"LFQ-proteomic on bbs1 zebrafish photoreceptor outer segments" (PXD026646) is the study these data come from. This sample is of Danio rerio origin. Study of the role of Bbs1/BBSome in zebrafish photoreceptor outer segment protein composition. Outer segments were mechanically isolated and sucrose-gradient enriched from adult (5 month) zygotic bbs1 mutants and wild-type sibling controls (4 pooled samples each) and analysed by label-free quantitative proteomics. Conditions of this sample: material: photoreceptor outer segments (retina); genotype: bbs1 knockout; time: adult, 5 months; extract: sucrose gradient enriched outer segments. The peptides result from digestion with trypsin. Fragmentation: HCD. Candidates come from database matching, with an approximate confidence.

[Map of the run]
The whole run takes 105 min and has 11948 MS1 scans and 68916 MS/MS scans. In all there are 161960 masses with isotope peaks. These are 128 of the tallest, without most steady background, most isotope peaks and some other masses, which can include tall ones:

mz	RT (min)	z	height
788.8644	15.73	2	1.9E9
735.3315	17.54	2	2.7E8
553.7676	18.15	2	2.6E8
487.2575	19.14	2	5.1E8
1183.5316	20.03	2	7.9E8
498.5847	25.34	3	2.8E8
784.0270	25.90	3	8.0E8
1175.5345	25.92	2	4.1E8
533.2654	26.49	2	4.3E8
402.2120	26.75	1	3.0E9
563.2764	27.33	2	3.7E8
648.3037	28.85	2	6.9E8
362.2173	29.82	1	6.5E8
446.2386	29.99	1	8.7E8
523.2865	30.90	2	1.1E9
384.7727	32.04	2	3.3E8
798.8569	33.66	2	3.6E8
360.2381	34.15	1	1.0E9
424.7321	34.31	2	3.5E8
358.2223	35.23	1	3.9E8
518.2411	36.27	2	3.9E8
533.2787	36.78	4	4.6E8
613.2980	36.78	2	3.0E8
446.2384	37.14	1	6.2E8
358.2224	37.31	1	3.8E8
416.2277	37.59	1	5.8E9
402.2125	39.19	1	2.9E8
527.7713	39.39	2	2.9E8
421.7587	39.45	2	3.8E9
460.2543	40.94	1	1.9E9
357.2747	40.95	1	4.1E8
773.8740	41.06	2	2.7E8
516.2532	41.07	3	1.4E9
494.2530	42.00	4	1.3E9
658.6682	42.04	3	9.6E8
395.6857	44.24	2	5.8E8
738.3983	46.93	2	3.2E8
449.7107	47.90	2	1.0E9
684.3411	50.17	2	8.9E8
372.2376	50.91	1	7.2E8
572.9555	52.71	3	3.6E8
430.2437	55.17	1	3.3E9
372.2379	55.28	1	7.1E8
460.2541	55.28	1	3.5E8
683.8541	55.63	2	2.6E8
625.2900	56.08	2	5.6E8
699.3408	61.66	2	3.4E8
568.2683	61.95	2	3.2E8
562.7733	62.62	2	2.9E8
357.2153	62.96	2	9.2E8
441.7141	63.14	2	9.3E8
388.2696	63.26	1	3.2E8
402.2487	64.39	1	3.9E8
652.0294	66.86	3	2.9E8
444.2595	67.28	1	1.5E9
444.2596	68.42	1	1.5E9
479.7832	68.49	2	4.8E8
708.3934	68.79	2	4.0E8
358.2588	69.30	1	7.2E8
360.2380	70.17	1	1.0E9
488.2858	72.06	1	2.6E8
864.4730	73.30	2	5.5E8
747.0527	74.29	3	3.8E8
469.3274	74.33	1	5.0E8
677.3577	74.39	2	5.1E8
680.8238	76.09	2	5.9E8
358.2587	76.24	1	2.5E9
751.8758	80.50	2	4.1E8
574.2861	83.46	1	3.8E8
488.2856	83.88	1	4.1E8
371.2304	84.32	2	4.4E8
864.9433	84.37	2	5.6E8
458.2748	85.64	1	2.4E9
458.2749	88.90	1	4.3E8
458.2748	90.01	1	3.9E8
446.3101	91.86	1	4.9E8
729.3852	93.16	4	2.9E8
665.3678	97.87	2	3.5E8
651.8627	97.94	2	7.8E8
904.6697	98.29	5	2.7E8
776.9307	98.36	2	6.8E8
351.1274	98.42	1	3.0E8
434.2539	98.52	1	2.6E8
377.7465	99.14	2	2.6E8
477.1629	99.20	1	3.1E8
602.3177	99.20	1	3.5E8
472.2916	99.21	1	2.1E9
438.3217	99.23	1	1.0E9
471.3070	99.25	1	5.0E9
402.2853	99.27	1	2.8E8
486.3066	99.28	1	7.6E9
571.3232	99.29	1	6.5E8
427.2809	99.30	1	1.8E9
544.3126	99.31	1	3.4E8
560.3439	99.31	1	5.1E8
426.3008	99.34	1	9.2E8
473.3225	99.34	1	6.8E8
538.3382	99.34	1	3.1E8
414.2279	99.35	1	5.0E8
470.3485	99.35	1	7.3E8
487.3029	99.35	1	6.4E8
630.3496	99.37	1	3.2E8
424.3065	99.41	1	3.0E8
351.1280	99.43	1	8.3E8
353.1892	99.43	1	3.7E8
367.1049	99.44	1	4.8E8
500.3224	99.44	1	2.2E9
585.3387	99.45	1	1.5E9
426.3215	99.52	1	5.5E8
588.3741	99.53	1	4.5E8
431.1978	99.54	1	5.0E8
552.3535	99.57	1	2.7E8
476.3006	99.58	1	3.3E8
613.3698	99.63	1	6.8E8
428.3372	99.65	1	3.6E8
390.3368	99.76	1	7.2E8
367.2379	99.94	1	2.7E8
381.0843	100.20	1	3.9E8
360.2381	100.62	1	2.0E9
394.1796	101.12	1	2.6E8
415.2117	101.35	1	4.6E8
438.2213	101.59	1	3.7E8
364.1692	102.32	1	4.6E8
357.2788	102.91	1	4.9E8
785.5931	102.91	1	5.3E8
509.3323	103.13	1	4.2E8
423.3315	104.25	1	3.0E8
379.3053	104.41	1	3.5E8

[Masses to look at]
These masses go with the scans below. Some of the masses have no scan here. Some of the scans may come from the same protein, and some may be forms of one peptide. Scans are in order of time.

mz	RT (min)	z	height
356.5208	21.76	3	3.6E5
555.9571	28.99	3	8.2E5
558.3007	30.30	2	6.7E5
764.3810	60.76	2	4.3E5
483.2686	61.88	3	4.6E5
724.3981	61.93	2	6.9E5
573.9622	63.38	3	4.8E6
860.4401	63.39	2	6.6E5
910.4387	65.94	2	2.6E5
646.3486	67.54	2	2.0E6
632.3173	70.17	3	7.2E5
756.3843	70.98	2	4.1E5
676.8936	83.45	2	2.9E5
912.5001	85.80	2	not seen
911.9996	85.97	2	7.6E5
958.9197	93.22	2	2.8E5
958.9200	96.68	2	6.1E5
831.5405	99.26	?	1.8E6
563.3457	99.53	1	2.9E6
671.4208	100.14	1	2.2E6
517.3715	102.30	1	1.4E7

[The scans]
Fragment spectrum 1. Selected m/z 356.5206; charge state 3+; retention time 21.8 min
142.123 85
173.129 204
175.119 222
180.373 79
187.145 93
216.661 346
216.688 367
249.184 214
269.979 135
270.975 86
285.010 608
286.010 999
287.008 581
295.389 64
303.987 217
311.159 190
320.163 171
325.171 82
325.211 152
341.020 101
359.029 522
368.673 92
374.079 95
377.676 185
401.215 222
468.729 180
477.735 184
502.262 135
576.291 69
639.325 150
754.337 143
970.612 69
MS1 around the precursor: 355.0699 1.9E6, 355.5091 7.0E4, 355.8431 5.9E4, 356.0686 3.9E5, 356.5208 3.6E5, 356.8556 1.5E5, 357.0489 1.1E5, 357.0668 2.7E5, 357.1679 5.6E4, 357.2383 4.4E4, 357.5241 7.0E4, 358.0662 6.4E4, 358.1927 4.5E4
Explained peaks:
ion	m/z
y3	401.215
y1	175.119
y5-H2O 2+	311.159
y6 2+	377.676
y8 2+	477.735
y8-H2O 2+	468.729
y5 2+	320.163
y5	639.325
y6	754.337
y4	502.262
a2	187.145
y6-H2O 2+	368.673
b6-H2O 2+	325.171
Best match: LTVDHTPER
ID confidence: near certain, 99%

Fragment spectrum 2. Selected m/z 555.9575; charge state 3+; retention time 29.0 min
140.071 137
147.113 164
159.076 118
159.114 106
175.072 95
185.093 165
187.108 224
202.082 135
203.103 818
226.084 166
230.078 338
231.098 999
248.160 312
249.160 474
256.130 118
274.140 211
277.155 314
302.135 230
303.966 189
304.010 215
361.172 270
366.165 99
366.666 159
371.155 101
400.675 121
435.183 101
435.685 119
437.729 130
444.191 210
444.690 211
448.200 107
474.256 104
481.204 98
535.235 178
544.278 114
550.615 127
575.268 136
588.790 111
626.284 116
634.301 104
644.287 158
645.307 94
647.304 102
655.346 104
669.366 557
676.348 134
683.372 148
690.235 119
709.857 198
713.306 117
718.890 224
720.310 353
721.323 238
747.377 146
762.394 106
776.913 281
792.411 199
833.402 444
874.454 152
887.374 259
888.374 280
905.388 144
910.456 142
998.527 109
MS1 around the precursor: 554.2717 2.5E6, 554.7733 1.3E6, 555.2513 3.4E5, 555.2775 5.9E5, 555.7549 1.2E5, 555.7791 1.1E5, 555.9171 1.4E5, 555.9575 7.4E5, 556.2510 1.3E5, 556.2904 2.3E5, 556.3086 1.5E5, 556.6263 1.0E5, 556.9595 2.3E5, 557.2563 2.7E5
Explained peaks:
ion	m/z
y12 2+	669.366
b2	230.078
y2	248.160
y13 2+	718.890
b7	792.411
b13 2+	709.857
y1	147.113
y8	874.454
a2	202.082
y6	676.348
y8 2+	437.729
int(PTG)	256.130
b11 2+	588.790
b6	655.346
Best match: NDVGIRHPTGELETK
ID confidence: near certain, 99%

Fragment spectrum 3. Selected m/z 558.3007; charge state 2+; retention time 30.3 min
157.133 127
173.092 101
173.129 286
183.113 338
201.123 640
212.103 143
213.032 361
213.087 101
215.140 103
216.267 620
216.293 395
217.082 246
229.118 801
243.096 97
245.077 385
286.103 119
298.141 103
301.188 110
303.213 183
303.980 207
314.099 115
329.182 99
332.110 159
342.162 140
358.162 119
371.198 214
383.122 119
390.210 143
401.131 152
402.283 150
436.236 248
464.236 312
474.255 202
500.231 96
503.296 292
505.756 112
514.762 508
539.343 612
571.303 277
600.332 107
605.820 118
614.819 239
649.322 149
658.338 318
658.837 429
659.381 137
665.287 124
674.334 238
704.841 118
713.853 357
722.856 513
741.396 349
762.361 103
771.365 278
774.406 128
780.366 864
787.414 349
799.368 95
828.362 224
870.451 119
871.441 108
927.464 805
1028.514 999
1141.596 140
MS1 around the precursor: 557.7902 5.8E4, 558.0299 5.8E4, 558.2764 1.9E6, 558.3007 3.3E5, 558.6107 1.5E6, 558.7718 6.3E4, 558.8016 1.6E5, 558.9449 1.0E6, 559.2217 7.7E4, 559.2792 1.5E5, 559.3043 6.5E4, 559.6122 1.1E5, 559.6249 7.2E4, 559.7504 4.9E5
Explained peaks:
ion	m/z
y7	787.414
y6	674.334
y4	474.255
b3-H2O	212.103
a4	301.188
b2	173.092
b4	329.182
Best match: ATGVIAEPETK
ID confidence: very likely, 90%
Looks chimeric with: IDESSLTGESDHVRK/3 at m/z 558.28, with b2 229.118, y2 303.213, b3 358.162, y3 402.283, y4 539.343, y6 741.396, y8 927.464, y9 1028.514, y10 1141.596

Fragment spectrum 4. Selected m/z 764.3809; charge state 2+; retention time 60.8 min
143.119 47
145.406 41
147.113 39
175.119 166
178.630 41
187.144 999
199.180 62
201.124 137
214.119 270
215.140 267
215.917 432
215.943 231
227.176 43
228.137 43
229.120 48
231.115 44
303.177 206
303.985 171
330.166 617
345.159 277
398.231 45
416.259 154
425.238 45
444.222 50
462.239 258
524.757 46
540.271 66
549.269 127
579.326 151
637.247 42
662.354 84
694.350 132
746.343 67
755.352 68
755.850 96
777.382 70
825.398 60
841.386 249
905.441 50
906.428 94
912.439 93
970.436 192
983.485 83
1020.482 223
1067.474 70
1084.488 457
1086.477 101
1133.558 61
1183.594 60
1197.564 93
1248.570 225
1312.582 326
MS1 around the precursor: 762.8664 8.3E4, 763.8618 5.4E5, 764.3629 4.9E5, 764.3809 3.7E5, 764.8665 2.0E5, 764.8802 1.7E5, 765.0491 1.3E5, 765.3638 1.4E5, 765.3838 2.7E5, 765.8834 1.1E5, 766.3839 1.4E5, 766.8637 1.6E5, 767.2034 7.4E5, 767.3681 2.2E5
Explained peaks:
ion	m/z
b3	345.159
b2	214.119
y4	462.239
y5	549.269
y8	912.439
y6	662.354
y9	983.485
y11	1183.594
b4	444.222
y1	147.113
Best match: VNMVTASYLSPAM[Oxidation]K
ID confidence: near certain, 99%
Looks chimeric with: TLDLNEM[Oxidation]DYIQR/2 at m/z 763.86, with y1 175.119, b2 215.140, y2 303.177, b3 330.166, y3 416.259, y4 579.326, y5 694.350, y6 841.386, y10 1312.582

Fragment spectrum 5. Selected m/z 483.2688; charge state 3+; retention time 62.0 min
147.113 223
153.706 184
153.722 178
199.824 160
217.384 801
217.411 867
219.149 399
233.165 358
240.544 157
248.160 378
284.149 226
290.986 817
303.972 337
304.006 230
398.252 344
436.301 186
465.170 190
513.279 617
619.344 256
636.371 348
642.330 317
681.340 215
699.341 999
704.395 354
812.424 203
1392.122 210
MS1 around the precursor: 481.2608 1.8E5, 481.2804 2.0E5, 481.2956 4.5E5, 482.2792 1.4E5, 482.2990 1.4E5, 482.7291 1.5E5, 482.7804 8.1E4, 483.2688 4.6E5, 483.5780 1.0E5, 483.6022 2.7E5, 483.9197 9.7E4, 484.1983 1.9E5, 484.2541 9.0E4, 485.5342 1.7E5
Explained peaks:
ion	m/z
b6	699.341
b4	513.279
y2	248.160
y5	636.371
b3	398.252
b5	642.330
y5-NH3	619.344
y1	147.113
b6-H2O	681.340
b7	812.424
Best match: RLQDEGLQFITK
ID confidence: near certain, 99%

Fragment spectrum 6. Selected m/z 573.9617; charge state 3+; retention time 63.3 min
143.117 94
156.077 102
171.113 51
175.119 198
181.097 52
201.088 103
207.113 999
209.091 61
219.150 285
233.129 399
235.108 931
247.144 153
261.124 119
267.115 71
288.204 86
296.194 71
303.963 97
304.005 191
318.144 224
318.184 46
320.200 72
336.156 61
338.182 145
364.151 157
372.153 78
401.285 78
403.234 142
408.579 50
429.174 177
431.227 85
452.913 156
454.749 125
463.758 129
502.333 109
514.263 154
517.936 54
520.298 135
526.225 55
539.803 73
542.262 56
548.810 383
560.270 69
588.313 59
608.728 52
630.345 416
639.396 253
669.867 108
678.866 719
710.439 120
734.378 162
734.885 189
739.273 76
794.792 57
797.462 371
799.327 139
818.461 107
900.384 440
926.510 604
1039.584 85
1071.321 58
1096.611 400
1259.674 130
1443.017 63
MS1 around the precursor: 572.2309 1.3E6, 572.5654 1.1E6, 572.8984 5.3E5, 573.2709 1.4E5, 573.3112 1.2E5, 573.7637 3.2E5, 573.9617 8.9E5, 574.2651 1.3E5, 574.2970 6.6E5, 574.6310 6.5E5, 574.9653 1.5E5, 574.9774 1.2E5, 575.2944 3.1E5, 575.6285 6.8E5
Explained peaks:
ion	m/z
a2	207.113
b2	235.108
y12 2+	678.866
y8	926.510
y11 2+	630.345
y10	1096.611
int(PY-CO)	233.129
y10 2+	548.810
y7	797.462
y5	639.396
int(PYG)	318.144
y1	175.119
y13-H2O 2+ 13C	734.885
y13-H2O 2+	734.378
b3	364.151
y12 3+	452.913
y9 2+	520.298
y11	1259.674
y8 2+	463.758
y8-H2O 2+	454.749
y6	710.439
int(PY)	261.124
y4	502.333
y12-H2O 2+	669.867
int(AE)	201.088
int(GI-CO)	143.117
y2	288.204
int(PYGI)	431.227
y9	1039.584
y3	401.285
y10-H2O 2+	539.803
y5 2+	320.200
int(PYGIE)	560.270
a3	336.156
int(GI)	171.113
Best match: YAEPYGIESAHTLIR
ID confidence: near certain, 99%

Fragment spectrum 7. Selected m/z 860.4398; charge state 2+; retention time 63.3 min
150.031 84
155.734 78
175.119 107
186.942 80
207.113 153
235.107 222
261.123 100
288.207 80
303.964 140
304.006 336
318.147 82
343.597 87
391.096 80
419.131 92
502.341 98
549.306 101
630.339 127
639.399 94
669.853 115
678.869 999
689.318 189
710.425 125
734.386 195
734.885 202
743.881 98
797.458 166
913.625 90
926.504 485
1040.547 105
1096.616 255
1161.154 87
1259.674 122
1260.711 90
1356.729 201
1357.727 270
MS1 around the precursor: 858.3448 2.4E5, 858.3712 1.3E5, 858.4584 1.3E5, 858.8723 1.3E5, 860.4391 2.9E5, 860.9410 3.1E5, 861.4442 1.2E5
The same neutral mass as scan 6, in a different charge state and at about the same time. Shared peaks include that scan's y5, y6, y7, y8, y10, y11, y11 2+ and y12 2+.
Explained peaks:
ion	m/z
y12 2+	678.869
y8	926.504
y12 13C	1357.727
y10	1096.616
b2	235.107
y13-NH3 2+	734.885
y12	1356.729
y13-H2O 2+	734.386
y7	797.458
a2	207.113
y11 2+	630.339
y6	710.425
y11	1259.674
y12-H2O 2+	669.853
y1	175.119
int(PY)	261.123
y4	502.341
y5	639.399
int(PYG)	318.147
y2	288.207
Best match: YAEPYGIESAHTLIR
ID confidence: near certain, 99%

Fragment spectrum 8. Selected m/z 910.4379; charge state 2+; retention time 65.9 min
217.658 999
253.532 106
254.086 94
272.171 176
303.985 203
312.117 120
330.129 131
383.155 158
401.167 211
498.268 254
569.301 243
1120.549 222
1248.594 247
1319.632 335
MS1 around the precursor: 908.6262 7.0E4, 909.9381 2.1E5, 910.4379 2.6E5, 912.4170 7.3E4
Explained peaks:
ion	m/z
y11	1319.632
y4	498.268
y10	1248.594
y5	569.301
y9	1120.549
b4	401.167
y2	272.171
b4-H2O	383.155
b3	330.129
b3-H2O	312.117
Best match: EEAAVAQEQFFAPEPR via the M+1 peak
ID confidence: near certain, 99%

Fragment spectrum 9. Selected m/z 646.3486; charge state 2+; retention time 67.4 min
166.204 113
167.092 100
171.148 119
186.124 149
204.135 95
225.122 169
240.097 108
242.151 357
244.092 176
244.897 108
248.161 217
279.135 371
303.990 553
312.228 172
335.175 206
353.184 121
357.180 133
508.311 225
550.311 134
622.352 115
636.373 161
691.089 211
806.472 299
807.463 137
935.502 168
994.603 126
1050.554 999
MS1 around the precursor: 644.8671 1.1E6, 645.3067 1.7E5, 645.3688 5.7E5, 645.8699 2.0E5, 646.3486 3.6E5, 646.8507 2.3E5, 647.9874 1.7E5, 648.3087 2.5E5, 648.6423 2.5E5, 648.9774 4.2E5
Compared with scan 5, the neutral mass is about 156.10 Da lighter. The peaks in common include scan 5's y2 and y5. Moved by the same mass: that scan's b3 to 242.151 (b2 here), b4 to 357.180 (b3 here).
Explained peaks:
ion	m/z
y9	1050.554
b2	242.151
y7	806.472
y4	508.311
y2	248.161
int(QD)	244.092
b2-NH3	225.122
y8	935.502
y5	636.373
b3	357.180
Best match: LQDEGLQFITK
ID confidence: near certain, 99%

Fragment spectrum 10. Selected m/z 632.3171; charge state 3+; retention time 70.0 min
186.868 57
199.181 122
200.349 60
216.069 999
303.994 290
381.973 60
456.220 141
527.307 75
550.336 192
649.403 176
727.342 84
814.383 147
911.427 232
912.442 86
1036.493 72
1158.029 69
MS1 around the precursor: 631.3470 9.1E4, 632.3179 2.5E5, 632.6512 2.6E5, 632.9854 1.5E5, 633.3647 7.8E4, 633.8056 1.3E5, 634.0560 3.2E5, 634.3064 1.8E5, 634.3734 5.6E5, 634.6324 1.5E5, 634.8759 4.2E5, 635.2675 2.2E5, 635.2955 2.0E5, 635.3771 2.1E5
Explained peaks:
ion	m/z
y9	911.427
b5	550.336
b6	649.403
y8	814.383
y9 2+	456.220
y7	727.342
Best match: HISLVVYGDPSGYSAMAK
ID confidence: very likely, 90%

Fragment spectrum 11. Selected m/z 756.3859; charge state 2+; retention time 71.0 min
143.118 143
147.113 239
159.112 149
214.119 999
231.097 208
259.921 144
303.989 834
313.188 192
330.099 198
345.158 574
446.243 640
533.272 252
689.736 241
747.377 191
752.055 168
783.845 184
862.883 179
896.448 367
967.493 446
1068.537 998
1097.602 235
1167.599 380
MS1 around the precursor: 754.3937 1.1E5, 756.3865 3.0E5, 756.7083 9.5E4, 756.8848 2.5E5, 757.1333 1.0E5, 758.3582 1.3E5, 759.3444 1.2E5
Against scan 4, the neutral mass is about 15.99 Da lighter. Shared peaks include scan 4's b2, b3 and y1. Shifted by that mass: that scan's y4 to 446.243, y5 to 533.272, y8 to 896.448, y9 to 967.493, y11 to 1167.599.
Explained peaks:
ion	m/z
b2	214.119
y10	1068.537
y4	446.243
b3	345.158
y9	967.493
y11	1167.599
y8	896.448
y5	533.272
y1	147.113
precursor-H2O 2+	747.377
Best match: VNMVTASYLSPAMK
ID confidence: near certain, 99%

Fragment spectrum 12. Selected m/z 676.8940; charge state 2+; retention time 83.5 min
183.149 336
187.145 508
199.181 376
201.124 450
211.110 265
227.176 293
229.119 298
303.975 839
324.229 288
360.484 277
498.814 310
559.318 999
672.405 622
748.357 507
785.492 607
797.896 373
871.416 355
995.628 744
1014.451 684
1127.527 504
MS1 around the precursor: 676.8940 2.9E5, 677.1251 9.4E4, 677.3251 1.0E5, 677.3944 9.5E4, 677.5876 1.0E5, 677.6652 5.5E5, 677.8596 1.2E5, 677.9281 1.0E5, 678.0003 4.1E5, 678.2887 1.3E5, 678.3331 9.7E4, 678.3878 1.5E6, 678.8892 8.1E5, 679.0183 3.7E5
Explained peaks:
ion	m/z
y5	559.318
y9	995.628
y6	672.405
y7	785.492
a2	201.124
int(IL-CO)	199.181
b2	229.119
int(IL)	227.176
int(PIL)	324.229
b2-H2O	211.110
Best match: IDEPILLPSSIR
ID confidence: very likely, 90%

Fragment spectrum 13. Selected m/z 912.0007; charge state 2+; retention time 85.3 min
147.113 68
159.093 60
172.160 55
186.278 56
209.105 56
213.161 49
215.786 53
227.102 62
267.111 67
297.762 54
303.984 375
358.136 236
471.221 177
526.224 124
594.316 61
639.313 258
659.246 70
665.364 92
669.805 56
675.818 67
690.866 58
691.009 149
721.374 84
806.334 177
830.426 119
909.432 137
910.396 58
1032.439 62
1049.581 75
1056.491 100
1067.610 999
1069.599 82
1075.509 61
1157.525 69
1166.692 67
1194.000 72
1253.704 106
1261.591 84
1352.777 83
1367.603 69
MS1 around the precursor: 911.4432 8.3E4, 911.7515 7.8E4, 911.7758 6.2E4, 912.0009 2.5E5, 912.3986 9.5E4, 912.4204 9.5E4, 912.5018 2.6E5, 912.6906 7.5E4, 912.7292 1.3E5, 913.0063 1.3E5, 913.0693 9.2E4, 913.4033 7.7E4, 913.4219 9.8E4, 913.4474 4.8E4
Explained peaks:
ion	m/z
y11	1067.610
b6-H2O	639.313
b3	358.136
b4	471.221
y13	1253.704
y14	1352.777
y1	147.113
y12	1166.692
int(IV)	213.161
Best match: DNQIVSVPPGGALLDVTK
ID confidence: very likely, 90%

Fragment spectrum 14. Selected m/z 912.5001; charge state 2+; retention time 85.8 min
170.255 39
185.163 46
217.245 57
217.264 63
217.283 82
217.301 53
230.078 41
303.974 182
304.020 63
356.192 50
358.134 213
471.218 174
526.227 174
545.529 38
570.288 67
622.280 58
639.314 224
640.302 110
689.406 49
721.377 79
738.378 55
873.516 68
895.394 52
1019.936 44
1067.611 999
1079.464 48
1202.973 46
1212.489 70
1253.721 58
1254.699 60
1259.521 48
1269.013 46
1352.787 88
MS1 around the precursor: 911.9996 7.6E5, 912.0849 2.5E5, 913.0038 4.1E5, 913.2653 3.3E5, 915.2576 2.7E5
Explained peaks:
ion	m/z
y11	1067.611
b6-H2O	639.314
b3	358.134
b4	471.218
b6-NH3	640.302
y14	1352.787
y9	873.516
b5	570.288
y13	1253.721
b7-H2O	738.378
int(NQI)	356.192
b2	230.078
Best match: DNQIVSVPPGGALLDVTK via the M+1 peak
ID confidence: very likely, 90%

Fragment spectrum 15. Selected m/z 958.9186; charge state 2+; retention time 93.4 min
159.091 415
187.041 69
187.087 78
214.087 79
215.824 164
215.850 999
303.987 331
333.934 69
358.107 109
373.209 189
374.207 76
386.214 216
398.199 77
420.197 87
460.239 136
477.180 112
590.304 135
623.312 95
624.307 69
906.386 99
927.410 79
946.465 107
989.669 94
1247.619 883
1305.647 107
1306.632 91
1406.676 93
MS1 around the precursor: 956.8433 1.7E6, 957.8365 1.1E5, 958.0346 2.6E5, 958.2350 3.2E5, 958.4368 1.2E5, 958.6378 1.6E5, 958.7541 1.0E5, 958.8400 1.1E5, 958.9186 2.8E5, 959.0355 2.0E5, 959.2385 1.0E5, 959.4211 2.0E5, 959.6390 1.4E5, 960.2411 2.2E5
Explained peaks:
ion	m/z
y11	1247.619
y3	386.214
y5	590.304
b3-H2O	358.107
y8	946.465
y11 2+	624.307
Best match: EMDFM[Oxidation]PGFNLEGFPNR
ID confidence: very likely, 85%

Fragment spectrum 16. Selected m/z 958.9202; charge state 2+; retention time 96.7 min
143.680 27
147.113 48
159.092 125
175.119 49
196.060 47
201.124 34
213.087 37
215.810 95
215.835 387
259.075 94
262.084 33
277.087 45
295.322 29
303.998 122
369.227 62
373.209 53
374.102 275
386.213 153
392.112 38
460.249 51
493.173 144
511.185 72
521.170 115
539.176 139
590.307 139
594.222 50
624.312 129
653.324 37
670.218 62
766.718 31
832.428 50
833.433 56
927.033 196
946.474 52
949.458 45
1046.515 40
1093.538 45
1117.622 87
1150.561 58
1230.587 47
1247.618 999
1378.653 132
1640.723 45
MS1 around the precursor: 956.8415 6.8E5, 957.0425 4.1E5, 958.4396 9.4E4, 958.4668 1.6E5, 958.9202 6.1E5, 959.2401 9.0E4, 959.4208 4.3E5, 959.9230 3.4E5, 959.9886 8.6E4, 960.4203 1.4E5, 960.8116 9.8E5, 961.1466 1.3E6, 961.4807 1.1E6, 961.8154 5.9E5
The same precursor as scan 15, but 3 min later. A modification may sit on another residue here, which would move the fragments between the two sites. Recurring here: scan 15's y3, y5, y8, y11 and y11 2+.
Explained peaks:
ion	m/z
y11	1247.618
b3-H2O	374.102
y3	386.213
y5	590.307
b4	539.176
y12	1378.653
y11 2+	624.312
b4-H2O	521.170
b2-H2O	259.075
a4	511.185
b5	670.218
y10	1150.561
y8	946.474
y7	832.428
y1	175.119
y11-NH3	1230.587
y9	1093.538
b2	277.087
b3	392.112
b2-CH4SO	213.087
Best match: EM[Oxidation]DFMPGFNLEGFPNR
ID confidence: near certain, 99%

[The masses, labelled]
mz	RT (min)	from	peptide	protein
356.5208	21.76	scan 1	LTVDHTPER	ppm1kb
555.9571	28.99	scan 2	NDVGIRHPTGELETK	aass
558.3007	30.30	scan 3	ATGVIAEPETK	ppm1kb
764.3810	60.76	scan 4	VNMVTASYLSPAM[Oxidation]K	aass
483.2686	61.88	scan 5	RLQDEGLQFITK	aass
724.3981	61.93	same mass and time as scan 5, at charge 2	RLQDEGLQFITK	aass
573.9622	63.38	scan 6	YAEPYGIESAHTLIR	aass
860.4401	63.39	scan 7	YAEPYGIESAHTLIR	aass
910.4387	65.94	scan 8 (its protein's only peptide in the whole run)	EEAAVAQEQFFAPEPR via the M+1 peak	necab2 (rests on one peptide)
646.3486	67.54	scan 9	LQDEGLQFITK	aass
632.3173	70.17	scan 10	HISLVVYGDPSGYSAMAK	aass
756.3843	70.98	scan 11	VNMVTASYLSPAMK	aass
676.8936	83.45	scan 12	IDEPILLPSSIR	ppm1kb
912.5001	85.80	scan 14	DNQIVSVPPGGALLDVTK via the M+1 peak	aass
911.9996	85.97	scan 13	DNQIVSVPPGGALLDVTK	aass
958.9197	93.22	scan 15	EMDFM[Oxidation]PGFNLEGFPNR	aass
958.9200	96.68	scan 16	EM[Oxidation]DFMPGFNLEGFPNR	aass
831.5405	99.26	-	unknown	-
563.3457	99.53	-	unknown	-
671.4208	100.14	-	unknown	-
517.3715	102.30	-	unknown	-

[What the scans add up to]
- Scans 1, 3 and 12: 3 peptides of protein-serine/threonine phosphatase (ppm1kb, A0A8M1P874). These scans cover residues 71-82, 222-230 and 271-281 of its 372 residues.
- Scans 2, 4, 5, 6, 7, 9, 10, 11, 13, 14, 15 and 16: 8 peptides of Alpha-aminoadipic semialdehyde synthase, mitochondrial isoform X1 (aass, A0AC58IVD6). These scans cover residues 580-593, 679-712, 717-731, 849-881 and 919-930 of its 935 residues.